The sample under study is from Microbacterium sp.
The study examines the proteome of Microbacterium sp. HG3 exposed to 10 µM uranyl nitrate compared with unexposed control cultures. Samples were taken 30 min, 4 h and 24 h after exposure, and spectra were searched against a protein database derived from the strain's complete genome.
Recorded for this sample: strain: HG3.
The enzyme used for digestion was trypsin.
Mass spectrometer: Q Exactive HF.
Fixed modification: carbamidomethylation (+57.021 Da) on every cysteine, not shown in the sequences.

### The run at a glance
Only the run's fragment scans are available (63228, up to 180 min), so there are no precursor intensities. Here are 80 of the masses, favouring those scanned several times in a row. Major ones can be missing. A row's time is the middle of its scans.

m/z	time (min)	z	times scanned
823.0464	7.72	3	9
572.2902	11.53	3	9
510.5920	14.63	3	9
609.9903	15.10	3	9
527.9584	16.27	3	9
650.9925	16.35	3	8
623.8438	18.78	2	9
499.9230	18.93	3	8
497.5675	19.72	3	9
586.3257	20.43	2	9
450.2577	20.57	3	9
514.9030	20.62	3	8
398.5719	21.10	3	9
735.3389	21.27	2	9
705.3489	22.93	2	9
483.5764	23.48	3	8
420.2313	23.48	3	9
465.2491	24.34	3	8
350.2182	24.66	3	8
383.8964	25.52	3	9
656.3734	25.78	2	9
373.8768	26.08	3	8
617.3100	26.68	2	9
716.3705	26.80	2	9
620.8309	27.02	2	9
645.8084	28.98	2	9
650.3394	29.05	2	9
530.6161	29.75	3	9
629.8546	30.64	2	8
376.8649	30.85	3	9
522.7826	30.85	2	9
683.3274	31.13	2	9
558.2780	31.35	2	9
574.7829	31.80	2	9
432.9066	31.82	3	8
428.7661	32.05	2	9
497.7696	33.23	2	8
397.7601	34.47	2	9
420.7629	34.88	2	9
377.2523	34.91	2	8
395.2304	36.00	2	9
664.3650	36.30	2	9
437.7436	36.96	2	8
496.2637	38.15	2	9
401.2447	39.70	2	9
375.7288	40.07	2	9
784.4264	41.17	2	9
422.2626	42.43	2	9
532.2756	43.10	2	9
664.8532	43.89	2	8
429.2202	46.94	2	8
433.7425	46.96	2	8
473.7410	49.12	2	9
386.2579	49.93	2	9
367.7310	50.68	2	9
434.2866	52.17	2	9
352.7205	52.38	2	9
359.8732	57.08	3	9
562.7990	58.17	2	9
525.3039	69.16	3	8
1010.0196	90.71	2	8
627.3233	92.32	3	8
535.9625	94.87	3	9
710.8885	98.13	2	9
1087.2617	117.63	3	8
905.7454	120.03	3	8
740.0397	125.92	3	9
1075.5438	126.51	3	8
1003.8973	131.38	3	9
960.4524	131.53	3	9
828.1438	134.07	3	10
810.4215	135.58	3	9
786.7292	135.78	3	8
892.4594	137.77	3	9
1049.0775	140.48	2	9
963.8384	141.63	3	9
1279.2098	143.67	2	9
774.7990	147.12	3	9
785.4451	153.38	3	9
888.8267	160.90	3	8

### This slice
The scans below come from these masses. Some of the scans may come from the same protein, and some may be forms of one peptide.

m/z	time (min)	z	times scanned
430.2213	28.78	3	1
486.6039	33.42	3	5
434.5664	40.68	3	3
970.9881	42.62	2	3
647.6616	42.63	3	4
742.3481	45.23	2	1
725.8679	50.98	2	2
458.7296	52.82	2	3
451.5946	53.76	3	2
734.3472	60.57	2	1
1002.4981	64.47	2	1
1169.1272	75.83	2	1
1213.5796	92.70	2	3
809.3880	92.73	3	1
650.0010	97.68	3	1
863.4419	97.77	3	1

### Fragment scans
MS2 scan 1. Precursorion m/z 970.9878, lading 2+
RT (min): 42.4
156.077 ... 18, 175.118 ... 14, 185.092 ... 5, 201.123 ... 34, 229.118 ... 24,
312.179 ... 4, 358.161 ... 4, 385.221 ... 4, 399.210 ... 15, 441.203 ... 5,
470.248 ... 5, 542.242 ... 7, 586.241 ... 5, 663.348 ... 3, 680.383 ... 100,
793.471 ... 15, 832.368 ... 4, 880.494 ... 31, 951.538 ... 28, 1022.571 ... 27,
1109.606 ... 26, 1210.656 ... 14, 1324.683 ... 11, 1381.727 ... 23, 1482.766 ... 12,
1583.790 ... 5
Fragment assignments:
- y1 +R, 175.118
- y2 +H, 312.179
- y3 +S, 399.210
- y4 +A, 470.248
- y6 +PL, 680.383
- y7 +I, 793.471
- y8 +S, 880.494
- y9 +A, 951.538
- y10 +A, 1022.571
- y11 +S, 1109.606
- y12 +T, 1210.656
- y13 +N, 1324.683
- y14 +G, 1381.727
- y15 +T, 1482.766
- y16 +T, 1583.790
- b2 +DI, 229.118
- b3 +E, 358.161
- b8, 832.368
- y6-NH3, 663.348
- b4-H2O, 441.203
- b5-H2O, 542.242
- a2, 201.123
Plausible peptides:
  DIETTGNTSAASIPLASHR: 0.99
From: Ketoacyl-ACP synthase III (NMQ05_08235, A0ACD4BAV6, Microbacterium maritypicum)

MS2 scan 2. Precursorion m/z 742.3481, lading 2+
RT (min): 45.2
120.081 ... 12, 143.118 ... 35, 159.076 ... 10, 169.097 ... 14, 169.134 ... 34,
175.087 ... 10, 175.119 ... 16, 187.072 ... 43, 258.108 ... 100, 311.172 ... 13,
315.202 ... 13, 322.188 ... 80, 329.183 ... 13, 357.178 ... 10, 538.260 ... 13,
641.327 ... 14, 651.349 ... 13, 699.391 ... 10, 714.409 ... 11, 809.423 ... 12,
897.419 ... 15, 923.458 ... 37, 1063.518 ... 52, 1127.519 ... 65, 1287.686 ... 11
Fragment assignments:
- y1 +R, 175.119
- y2 +F, 322.188
- y4 +TD, 538.260
- y5 +L, 651.349
- y7 +GT, 809.423
- y8 +N, 923.458
- y10 +GM[Oxidation], 1127.519
- b2 +AD, 187.072
- b3 +A, 258.108
- b4 +V, 357.178
- y10-CH4SO, 1063.518
- a2, 159.076
- a4, 329.183
- immonium F, 120.081
Plausible peptides:
  ADAVGM[Oxidation]NGTLTDFR: 0.99
From: Ketoacyl-ACP synthase III (NMQ05_08235, A0ACD4BAV6, Microbacterium maritypicum)

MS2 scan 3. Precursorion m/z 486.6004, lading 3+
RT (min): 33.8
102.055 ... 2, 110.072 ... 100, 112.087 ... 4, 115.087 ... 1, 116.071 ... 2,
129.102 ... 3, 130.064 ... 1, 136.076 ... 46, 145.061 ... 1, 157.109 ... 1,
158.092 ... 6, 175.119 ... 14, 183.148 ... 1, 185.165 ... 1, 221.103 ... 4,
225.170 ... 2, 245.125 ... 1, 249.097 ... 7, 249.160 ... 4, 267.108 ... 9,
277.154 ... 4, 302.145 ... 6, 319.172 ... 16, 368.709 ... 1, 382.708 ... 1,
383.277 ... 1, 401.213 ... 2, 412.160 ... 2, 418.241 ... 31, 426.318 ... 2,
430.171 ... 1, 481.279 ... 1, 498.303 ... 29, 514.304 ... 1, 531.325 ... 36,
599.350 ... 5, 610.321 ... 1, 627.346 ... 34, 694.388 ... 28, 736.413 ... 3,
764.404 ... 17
Fragment assignments:
- y1 +R, 175.119
- y3 +GS, 319.172
- y4 +V, 418.241
- y5 +L, 531.325
- y6 +Y, 694.388
- b3 +RLI, 383.277
- b4 +D, 498.303
- b5 +E, 627.346
- b6 +H, 764.404
- b6^2, 382.708
- y1-H2O, 157.109
- y1-NH3, 158.092
- y2-NH3, 245.125
- y3-NH3, 302.145
- y4-NH3, 401.213
- b4-NH3, 481.279
- b5-NH3, 610.321
- a5, 599.350
- a6, 736.413
- GS internal, 145.061
- EH-H2O internal, 249.097
- YL-CO internal, 249.160
- EH internal, 267.108
- YL internal, 277.154
- EHY-H2O internal, 412.160
- EHY internal, 430.171
- immonium E, 102.055
- immonium H, 110.072
- immonium R-NH3, 112.087
- immonium Y, 136.076
Plausible peptides:
  RLIDEHYLVGSR: 0.70
  RLLDEHYLVGSR: 0.30
These differ only by I and L, which have the same mass.
From: Transcriptional regulator (NS220_18785, A0A147EME8, Microbacterium testaceum)

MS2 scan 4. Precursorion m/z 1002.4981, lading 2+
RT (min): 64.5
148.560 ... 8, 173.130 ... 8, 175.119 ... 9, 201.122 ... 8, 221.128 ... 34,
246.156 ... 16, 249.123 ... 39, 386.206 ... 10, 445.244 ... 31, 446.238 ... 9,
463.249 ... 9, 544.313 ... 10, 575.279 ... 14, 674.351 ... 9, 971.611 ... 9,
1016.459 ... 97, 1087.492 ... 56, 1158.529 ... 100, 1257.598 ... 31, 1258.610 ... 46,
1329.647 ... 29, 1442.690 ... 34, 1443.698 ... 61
Fragment assignments:
- y1 +R, 175.119
- y2 +A, 246.156
- y4 +AE, 446.238
- y5 +E, 575.279
- y9, 1016.459
- y10 +A, 1087.492
- y11 +A, 1158.529
- y12 +V, 1257.598
- y14 +NA, 1442.690
- b2 +TF, 249.123
- b4 +LT, 463.249
- b4-H2O, 445.244
- b5-H2O, 544.313
- a2, 221.128
- TV internal, 201.122
- y12 isotope, 1258.610
Plausible peptides:
  TFLTVNAVAAPTQDEAEAR: 0.90

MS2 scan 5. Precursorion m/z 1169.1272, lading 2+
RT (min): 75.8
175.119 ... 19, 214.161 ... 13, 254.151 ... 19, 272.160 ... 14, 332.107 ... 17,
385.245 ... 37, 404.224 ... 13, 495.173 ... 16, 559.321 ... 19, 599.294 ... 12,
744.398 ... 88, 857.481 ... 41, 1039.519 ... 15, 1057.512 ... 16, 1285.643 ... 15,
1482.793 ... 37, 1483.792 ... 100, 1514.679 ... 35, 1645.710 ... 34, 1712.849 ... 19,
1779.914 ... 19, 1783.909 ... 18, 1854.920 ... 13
Fragment assignments:
- y1 +R, 175.119
- y3 +QT, 404.224
- y7, 744.398
- y8 +L, 857.481
- y15, 1482.793
- b3 +VTA, 272.160
- b4 +L, 385.245
- b3-H2O, 254.151
Plausible peptides:
  VTALVAANDPATGAIDLPGSVQTR: 0.90

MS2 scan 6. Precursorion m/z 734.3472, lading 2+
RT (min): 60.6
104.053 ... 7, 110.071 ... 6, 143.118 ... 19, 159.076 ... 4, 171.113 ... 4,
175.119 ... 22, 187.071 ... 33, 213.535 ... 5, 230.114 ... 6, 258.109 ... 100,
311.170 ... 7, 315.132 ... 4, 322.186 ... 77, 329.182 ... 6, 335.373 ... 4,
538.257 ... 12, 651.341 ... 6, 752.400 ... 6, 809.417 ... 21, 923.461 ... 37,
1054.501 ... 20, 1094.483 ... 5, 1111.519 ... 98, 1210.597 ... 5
Compared with scan 2, the neutral mass is about 16.00 Da lighter. Shared peaks include that scan's b2, b3, y1, y2, y4, y5, y7 and y8. Shifted by that mass: that scan's y10 to 1111.519.
Fragment assignments:
- y1 +R, 175.119
- y2 +F, 322.186
- y4 +TD, 538.257
- y5 +L, 651.341
- y6 +T, 752.400
- y7 +G, 809.417
- y8 +N, 923.461
- y9 +M, 1054.501
- y10 +G, 1111.519
- y11 +V, 1210.597
- b2 +AD, 187.071
- b3 +A, 258.109
- y10-NH3, 1094.483
- a2, 159.076
- a3, 230.114
- AV-CO internal, 143.118
- AV internal, 171.113
- immonium M, 104.053
Plausible peptides:
  ADAVGMNGTLTDFR: 0.99
From: Ketoacyl-ACP synthase III (NMQ05_08235, A0ACD4BAV6, Microbacterium maritypicum)

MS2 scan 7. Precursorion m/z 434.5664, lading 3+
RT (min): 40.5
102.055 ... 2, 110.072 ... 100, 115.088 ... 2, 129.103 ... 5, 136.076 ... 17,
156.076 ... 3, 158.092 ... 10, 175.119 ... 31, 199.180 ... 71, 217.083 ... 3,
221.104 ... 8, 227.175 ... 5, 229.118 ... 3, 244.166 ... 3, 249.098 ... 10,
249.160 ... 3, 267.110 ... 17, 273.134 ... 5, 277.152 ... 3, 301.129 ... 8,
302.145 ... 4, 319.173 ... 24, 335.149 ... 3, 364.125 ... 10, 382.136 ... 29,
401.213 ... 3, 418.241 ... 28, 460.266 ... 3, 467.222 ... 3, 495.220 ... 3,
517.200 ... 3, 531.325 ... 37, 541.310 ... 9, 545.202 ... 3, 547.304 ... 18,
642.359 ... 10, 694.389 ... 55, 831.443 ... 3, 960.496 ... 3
Fragment assignments:
- y1 +R, 175.119
- y3 +GS, 319.173
- y4 +V, 418.241
- y5 +L, 531.325
- y6 +Y, 694.389
- y7 +H, 831.443
- y8 +E, 960.496
- b2 +LI, 227.175
- y1-NH3, 158.092
- y3-NH3, 302.145
- y4-NH3, 401.213
- a2, 199.180
- ID internal, 229.118
- EH-H2O internal, 249.098
- YL-CO internal, 249.160
- EH internal, 267.110
- HY-CO internal, 273.134
- YL internal, 277.152
- HY internal, 301.129
- DEH-H2O internal, 364.125
- DEH internal, 382.136
- IDEH internal, 495.220
- DEHY internal, 545.202
- immonium E, 102.055
- immonium H, 110.072
- immonium Y, 136.076
Plausible peptides:
  LIDEHYLVGSR: 0.70
  LLDEHYLVGSR: 0.30
These differ only by I and L, which have the same mass.
From: Transcriptional regulator (NS220_18785, A0A147EME8, Microbacterium testaceum)

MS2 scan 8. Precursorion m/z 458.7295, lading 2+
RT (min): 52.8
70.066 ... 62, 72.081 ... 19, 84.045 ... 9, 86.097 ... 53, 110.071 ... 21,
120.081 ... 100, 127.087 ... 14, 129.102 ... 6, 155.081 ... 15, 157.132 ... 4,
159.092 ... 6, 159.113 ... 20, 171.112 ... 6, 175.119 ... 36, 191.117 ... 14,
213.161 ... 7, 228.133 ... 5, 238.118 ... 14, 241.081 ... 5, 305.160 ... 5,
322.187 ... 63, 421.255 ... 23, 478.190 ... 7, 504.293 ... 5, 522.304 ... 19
Fragment assignments:
- y1 +R, 175.119
- y2 +F, 322.187
- y3 +V, 421.255
- y4 +T, 522.304
- b2 +[Gln->pyro-Glu]-QE, 241.081
- y2-NH3, 305.160
- y4-H2O, 504.293
- b5-H2O, 478.190
- a1, 84.045
- GP-CO internal, 127.087
- GP internal, 155.081
- immonium P, 70.066
- immonium V, 72.081
- immonium F, 120.081
Plausible peptides:
  [Gln->pyro-Glu]-QEGPTVFR: 0.99
From: Ketoacyl-ACP synthase III (NMQ05_08235, A0ACD4BAV6, Microbacterium maritypicum)

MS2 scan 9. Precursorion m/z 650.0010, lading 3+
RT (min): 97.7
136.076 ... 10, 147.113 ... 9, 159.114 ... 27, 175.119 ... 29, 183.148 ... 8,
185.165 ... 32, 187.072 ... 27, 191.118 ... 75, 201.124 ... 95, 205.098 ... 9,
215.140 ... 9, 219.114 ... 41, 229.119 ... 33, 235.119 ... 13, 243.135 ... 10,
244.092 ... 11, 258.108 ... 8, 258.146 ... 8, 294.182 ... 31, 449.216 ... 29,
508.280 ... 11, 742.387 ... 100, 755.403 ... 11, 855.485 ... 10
Fragment assignments:
- y1 +K, 147.113
- y2 +F, 294.182
- y4 +VD, 508.280
- y6 +PH, 742.387
- y7 +I, 855.485
- b2 +FA, 219.114
- a2, 191.118
- GE internal, 187.072
- GF internal, 205.098
- EI-CO internal, 215.140
- PH internal, 235.119
- EI internal, 243.135
- GEG internal, 244.092
- AGE internal, 258.108
- PHVD internal, 449.216
Plausible peptides:
  FAGEGFEIELIPHVDFK: 0.90

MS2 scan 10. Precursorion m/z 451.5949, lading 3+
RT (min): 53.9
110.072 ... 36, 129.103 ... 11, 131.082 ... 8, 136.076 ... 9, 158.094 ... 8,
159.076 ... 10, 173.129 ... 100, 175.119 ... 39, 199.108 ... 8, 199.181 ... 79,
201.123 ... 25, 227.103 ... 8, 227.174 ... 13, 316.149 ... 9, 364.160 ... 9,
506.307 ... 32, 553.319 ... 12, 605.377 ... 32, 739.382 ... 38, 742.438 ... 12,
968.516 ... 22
Fragment assignments:
- y1 +R, 175.119
- y4 +AFL, 506.307
- y5 +V, 605.377
- y6 +H, 742.438
- y8 +PE, 968.516
- b2 +LL, 227.174
- y1-NH3, 158.094
- a2, 199.181
- AS-CO internal, 131.082
- AS internal, 159.076
- PE-CO internal, 199.108
- PE internal, 227.103
- PEH internal, 364.160
- immonium H, 110.072
Plausible peptides:
  LLASPEHVAFLR: 0.99
From: D-lactate dehydrogenase (cytochrome) (PWF71_09345, A0AAJ5SLU9, Microbacterium maritypicum)

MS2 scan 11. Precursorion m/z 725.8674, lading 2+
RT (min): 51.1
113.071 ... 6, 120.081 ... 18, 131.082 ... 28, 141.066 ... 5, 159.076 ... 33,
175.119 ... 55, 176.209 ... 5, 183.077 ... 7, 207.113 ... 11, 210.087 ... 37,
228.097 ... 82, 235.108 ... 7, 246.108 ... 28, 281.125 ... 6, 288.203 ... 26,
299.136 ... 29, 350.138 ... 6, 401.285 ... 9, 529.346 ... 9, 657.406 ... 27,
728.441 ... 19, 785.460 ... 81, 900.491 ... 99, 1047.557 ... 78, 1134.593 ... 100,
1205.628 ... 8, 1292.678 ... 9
Fragment assignments:
- y1 +R, 175.119
- y2 +L, 288.203
- y3 +I, 401.285
- y4 +Q, 529.346
- y5 +Q, 657.406
- y6 +A, 728.441
- y7 +G, 785.460
- y8 +D, 900.491
- y9 +F, 1047.557
- y10 +S, 1134.593
- y11 +A, 1205.628
- b2 +AS, 159.076
- b3 +S, 246.108
- b2-H2O, 141.066
- b3-H2O, 228.097
- b4-H2O, 299.136
- a2, 131.082
- SF-CO internal, 207.113
- SF internal, 235.108
- immonium F, 120.081
Plausible peptides:
  ASSASFDGAQQILR: 0.99

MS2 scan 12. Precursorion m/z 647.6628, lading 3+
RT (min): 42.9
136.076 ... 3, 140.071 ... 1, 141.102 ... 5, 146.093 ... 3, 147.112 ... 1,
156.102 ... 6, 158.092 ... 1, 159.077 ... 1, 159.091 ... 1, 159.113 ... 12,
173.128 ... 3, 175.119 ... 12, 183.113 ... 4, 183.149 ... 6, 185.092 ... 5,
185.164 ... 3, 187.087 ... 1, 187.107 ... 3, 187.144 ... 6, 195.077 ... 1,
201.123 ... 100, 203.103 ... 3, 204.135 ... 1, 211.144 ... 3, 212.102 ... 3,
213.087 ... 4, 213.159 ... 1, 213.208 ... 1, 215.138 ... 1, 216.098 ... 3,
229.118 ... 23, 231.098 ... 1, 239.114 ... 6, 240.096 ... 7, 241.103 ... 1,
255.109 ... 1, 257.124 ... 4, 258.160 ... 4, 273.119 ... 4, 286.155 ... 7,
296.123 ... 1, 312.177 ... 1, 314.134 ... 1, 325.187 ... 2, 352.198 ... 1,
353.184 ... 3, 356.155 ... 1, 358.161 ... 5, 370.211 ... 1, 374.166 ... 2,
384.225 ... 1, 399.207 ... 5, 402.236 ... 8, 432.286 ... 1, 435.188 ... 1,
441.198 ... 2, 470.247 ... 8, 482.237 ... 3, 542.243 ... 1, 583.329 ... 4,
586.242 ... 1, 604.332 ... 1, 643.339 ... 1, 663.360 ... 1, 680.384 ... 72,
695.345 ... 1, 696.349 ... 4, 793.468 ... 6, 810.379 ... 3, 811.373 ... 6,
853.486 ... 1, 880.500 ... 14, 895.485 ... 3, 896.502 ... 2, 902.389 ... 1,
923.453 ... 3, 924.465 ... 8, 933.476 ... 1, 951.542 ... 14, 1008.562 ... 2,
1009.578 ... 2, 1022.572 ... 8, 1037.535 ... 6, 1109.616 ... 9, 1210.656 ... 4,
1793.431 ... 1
The same neutral mass as scan 1, in a different charge state and at about the same time. Shared peaks include that scan's y4, y6, y7, y8, y9, y10, y11 and y12.
Fragment assignments:
- y1 +R, 175.119
- y2 +H, 312.177
- y3 +S, 399.207
- y4 +A, 470.247
- y5 +L, 583.329
- y6 +P, 680.384
- y7 +I, 793.468
- y8 +S, 880.500
- y9 +A, 951.542
- y10 +A, 1022.572
- y11 +S, 1109.616
- y12 +T, 1210.656
- b2 +DI, 229.118
- b3 +E, 358.161
- y1-NH3, 158.092
- y6-NH3, 663.360
- b4-H2O, 441.198
- b5-H2O, 542.243
- a2, 201.123
- TG internal, 159.077
- IP-CO internal, 183.149
- TT-H2O internal, 185.092
- TT internal, 203.103
- IP internal, 211.144
- ET-H2O internal, 213.087
- NT internal, 216.098
- ET internal, 231.098
- TGN-H2O internal, 255.109
- TGN internal, 273.119
- TTGN internal, 374.166
Plausible peptides:
  DIETTGNTSAASIPLASHR: 0.99
From: Ketoacyl-ACP synthase III (NMQ05_08235, A0ACD4BAV6, Microbacterium maritypicum)
Likely also present: QQILDNVSGYR (2+, m/z 646.83): b2 257.124, b3 370.211, y4 482.237, y6 695.345, y7 810.379, y8 923.453

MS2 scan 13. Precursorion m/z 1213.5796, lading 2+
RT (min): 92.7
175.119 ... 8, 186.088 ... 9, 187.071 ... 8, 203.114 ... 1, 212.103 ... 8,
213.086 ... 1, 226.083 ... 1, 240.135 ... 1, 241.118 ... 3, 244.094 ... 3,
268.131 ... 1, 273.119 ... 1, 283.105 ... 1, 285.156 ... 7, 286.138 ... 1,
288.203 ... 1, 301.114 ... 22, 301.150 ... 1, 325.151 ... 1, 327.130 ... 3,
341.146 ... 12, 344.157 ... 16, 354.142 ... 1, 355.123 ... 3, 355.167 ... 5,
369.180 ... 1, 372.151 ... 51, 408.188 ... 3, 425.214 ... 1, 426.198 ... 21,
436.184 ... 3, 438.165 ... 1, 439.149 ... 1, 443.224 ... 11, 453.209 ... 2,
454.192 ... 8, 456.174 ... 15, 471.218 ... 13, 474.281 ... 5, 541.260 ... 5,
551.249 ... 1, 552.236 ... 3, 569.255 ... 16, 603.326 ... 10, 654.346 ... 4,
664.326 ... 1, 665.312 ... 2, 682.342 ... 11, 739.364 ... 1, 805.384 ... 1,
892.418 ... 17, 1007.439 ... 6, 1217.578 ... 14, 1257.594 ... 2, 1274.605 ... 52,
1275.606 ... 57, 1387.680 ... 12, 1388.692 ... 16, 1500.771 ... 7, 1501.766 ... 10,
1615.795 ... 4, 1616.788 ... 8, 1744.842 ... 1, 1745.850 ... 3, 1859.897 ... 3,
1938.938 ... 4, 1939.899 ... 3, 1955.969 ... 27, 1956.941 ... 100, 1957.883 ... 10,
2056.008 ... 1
Fragment assignments:
- y1 +R, 175.119
- y2 +I, 288.203
- y3 +W, 474.281
- y4 +E, 603.326
- y6 +SD, 805.384
- y7 +S, 892.418
- y8 +D, 1007.439
- y10 +PI, 1217.578
- y11 +G, 1274.605
- y12 +I, 1387.680
- y13 +L, 1500.771
- y14 +D, 1615.795
- y15 +E, 1744.842
- b2 +GE, 187.071
- b3 +N, 301.114
- b4 +A, 372.151
- b5 +V, 471.218
- b3-H2O, 283.105
- b4-H2O, 354.142
- b4-NH3, 355.123
- b5-H2O, 453.209
- b5-NH3, 454.192
- b6-NH3, 551.249
- a3, 273.119
- a4, 344.157
- a5, 443.224
- NA internal, 186.088
- PN internal, 212.103
- EN-H2O internal, 226.083
- EN internal, 244.094
- NAV internal, 285.156
- PNE internal, 341.146
- PNED internal, 456.174
- PNEDL internal, 569.255
- PNEDLI internal, 682.342
- y11 isotope, 1275.606
- y12 isotope, 1388.692
- y13 isotope, 1501.766
Plausible peptides:
  GENAVPNEDLIGPIDSSDEWIR: 0.99
From: Ketoacyl-ACP synthase III (NMQ05_08235, A0ACD4BAV6, Microbacterium maritypicum)

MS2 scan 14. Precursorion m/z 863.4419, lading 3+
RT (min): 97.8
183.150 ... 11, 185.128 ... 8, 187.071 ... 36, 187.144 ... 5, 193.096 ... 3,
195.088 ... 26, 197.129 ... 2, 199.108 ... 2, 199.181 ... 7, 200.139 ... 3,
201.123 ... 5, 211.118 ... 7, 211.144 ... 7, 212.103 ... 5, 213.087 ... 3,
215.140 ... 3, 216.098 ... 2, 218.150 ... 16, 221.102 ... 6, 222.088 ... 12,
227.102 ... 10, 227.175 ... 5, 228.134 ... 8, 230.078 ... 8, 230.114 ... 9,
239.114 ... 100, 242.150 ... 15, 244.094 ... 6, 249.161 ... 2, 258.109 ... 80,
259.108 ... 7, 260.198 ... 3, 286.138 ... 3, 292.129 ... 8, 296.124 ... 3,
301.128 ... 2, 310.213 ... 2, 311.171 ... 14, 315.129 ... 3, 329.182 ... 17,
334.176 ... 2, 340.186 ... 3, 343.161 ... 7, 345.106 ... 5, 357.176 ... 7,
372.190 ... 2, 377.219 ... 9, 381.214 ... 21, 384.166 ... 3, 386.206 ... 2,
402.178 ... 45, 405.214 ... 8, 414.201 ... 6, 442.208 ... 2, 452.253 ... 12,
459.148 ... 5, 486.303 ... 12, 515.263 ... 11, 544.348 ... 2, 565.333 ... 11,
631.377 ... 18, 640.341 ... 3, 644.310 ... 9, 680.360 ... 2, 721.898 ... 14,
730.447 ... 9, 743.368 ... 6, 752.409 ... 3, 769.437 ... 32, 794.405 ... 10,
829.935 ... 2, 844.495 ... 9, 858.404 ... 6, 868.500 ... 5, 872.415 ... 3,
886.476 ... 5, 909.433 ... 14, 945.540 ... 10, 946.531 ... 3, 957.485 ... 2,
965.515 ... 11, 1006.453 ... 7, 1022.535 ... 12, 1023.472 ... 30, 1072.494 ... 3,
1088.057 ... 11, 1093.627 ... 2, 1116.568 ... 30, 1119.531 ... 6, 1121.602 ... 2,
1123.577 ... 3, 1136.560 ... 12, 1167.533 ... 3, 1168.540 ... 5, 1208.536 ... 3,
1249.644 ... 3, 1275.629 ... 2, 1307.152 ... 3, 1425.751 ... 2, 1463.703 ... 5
Compared with scan 2, this peptide measures about 1104.62 Da heavier. Shared peaks include scan 2's b2, b3 and b4.
Fragment assignments:
- y4, 486.303
- y6 +PW, 769.437
- y7 +V, 868.500
- y12^2, 721.898
- y14^2 +TD, 829.935
- y15^2 +L, 886.476
- y17^2 +GT, 965.515
- y18^2 +N, 1022.535
- y19^2 +M, 1088.057
- y20^2 +G, 1116.568
- b2 +AD, 187.071
- b3 +A, 258.109
- b4 +V, 357.176
- b5 +G, 414.201
- y6-NH3, 752.409
- y10-H2O, 1121.602
- y12-NH3, 1425.751
- a3, 230.114
- a4, 329.182
- a5, 386.206
- AVG internal, 228.134
- DAV internal, 286.138
- DAVG internal, 343.161
- VGMN internal, 402.178
Plausible peptides:
  ADAVGMNGTLTDFRDGVVPWPTLR: 0.90
From: Ketoacyl-ACP synthase III (NMQ05_08235, A0ACD4BAV6, Microbacterium maritypicum)

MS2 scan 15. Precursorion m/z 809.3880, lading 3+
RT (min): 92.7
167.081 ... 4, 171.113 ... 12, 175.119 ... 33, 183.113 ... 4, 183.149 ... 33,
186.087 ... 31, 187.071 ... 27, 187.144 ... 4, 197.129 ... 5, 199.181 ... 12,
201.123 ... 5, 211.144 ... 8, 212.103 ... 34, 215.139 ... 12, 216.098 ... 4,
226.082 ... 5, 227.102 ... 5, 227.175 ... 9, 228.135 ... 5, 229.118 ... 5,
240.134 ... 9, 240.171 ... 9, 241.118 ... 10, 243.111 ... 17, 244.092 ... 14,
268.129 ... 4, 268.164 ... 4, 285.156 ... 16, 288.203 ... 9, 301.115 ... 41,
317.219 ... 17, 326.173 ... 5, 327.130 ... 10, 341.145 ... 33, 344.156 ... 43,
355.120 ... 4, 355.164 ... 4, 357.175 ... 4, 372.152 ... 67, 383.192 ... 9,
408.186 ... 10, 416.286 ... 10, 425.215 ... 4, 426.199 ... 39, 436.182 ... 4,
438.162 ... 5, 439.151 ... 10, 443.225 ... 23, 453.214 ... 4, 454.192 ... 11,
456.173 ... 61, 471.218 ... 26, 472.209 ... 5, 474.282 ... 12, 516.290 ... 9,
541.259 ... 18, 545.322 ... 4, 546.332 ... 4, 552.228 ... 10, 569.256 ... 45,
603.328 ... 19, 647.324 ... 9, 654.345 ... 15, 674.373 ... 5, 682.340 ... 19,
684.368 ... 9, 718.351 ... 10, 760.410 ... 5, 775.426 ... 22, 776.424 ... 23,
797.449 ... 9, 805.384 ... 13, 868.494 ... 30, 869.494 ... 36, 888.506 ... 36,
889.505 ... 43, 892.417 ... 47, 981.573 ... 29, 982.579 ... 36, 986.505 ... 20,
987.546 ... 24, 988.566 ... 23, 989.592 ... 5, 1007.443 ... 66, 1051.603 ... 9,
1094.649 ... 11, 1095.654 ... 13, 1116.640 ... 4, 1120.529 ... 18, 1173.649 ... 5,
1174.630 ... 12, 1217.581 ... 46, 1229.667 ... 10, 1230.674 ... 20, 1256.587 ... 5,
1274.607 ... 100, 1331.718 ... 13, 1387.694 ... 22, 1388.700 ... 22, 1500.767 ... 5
Same neutral mass as scan 13, at another charge and at about the same time. The peaks in common include that scan's y4, y6, y7, y8, y10, y11, y12 and y13.
Fragment assignments:
- y1 +R, 175.119
- y2 +I, 288.203
- y3 +W, 474.282
- y4 +E, 603.328
- y5 +D, 718.351
- y6 +S, 805.384
- y7 +S, 892.417
- y8 +D, 1007.443
- y9 +I, 1120.529
- y10 +P, 1217.581
- y11 +G, 1274.607
- y12 +I, 1387.694
- y13 +L, 1500.767
- b2 +GE, 187.071
- b3 +N, 301.115
- b4 +A, 372.152
- b5 +V, 471.218
- y11-H2O, 1256.587
- b5-H2O, 453.214
- b5-NH3, 454.192
- a4, 344.156
- a5, 443.225
- AVP internal, 268.164
- NAV internal, 285.156
- PID internal, 326.173
- PNE internal, 341.145
- GPID internal, 383.192
- PNED internal, 456.173
- PNEDL internal, 569.256
- PNEDLI internal, 682.340
- y12 isotope, 1388.700
Plausible peptides:
  GENAVPNEDLIGPIDSSDEWIR: 0.99
From: Ketoacyl-ACP synthase III (NMQ05_08235, A0ACD4BAV6, Microbacterium maritypicum)
Likely also present: KAQLQDIAILTGGQVITEEVGLK (3+, m/z 808.80): y3 317.219, y4 416.286, y6 674.373, b6 684.368, y7 775.426, b7 797.449, b8 868.494, y8 888.506, b9 981.573, y12 1229.667

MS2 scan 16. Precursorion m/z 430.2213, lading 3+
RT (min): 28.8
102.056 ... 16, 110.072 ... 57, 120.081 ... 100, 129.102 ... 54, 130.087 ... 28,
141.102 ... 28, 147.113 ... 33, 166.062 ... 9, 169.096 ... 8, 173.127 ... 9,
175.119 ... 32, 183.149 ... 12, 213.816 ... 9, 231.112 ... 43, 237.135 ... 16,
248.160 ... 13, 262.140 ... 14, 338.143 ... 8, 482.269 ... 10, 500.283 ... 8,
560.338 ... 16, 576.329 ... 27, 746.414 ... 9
Fragment assignments:
- y1 +R, 175.119
- y4 +PLD, 500.283
- y4-H2O, 482.269
- a3, 262.140
Plausible peptides:
  TTSASAAQAPLDR: 0.60
From: Amino acid adenylation protein (DC432_06885, A0A2T7WPS4, Microbacterium testaceum), if the peptide is right

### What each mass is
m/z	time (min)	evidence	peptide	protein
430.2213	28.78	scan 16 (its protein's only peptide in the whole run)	TTSASAAQAPLDR (uncertain)	Amino acid adenylation protein (A0A2T7WPS4), if the peptide is right (rests on one peptide)
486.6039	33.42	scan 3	RLIDEHYLVGSR (I or L uncertain)	Transcriptional regulator (A0A147EME8)
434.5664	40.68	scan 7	LIDEHYLVGSR (I or L uncertain)	Transcriptional regulator (A0A147EME8)
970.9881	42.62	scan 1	DIETTGNTSAASIPLASHR	Ketoacyl-ACP synthase III (A0ACD4BAV6)
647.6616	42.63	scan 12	DIETTGNTSAASIPLASHR	Ketoacyl-ACP synthase III (A0ACD4BAV6)
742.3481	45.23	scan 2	ADAVGM[Oxidation]NGTLTDFR	Ketoacyl-ACP synthase III (A0ACD4BAV6)
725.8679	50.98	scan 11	ASSASFDGAQQILR	-
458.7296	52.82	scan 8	[Gln->pyro-Glu]-QEGPTVFR	Ketoacyl-ACP synthase III (A0ACD4BAV6)
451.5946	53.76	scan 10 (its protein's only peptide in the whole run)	LLASPEHVAFLR	D-lactate dehydrogenase (cytochrome) (A0AAJ5SLU9) (rests on one peptide)
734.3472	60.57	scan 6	ADAVGMNGTLTDFR	Ketoacyl-ACP synthase III (A0ACD4BAV6)
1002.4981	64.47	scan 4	TFLTVNAVAAPTQDEAEAR	-
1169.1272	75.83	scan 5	VTALVAANDPATGAIDLPGSVQTR	-
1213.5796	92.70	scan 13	GENAVPNEDLIGPIDSSDEWIR	Ketoacyl-ACP synthase III (A0ACD4BAV6)
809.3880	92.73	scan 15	GENAVPNEDLIGPIDSSDEWIR	Ketoacyl-ACP synthase III (A0ACD4BAV6)
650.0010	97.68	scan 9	FAGEGFEIELIPHVDFK	-
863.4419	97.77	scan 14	ADAVGMNGTLTDFRDGVVPWPTLR	Ketoacyl-ACP synthase III (A0ACD4BAV6)

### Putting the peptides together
- Scans 1, 2, 6, 8, 12, 13, 14 and 15: 5 peptides of Ketoacyl-ACP synthase III (NMQ05_08235, A0ACD4BAV6, Microbacterium maritypicum). These scans cover residues 24-45, 197-228 and 283-301 of its 333 residues.
- Scans 3 and 7: 2 peptides of Transcriptional regulator (NS220_18785, A0A147EME8, Microbacterium testaceum). These scans cover residues 30-41 of its 114 residues.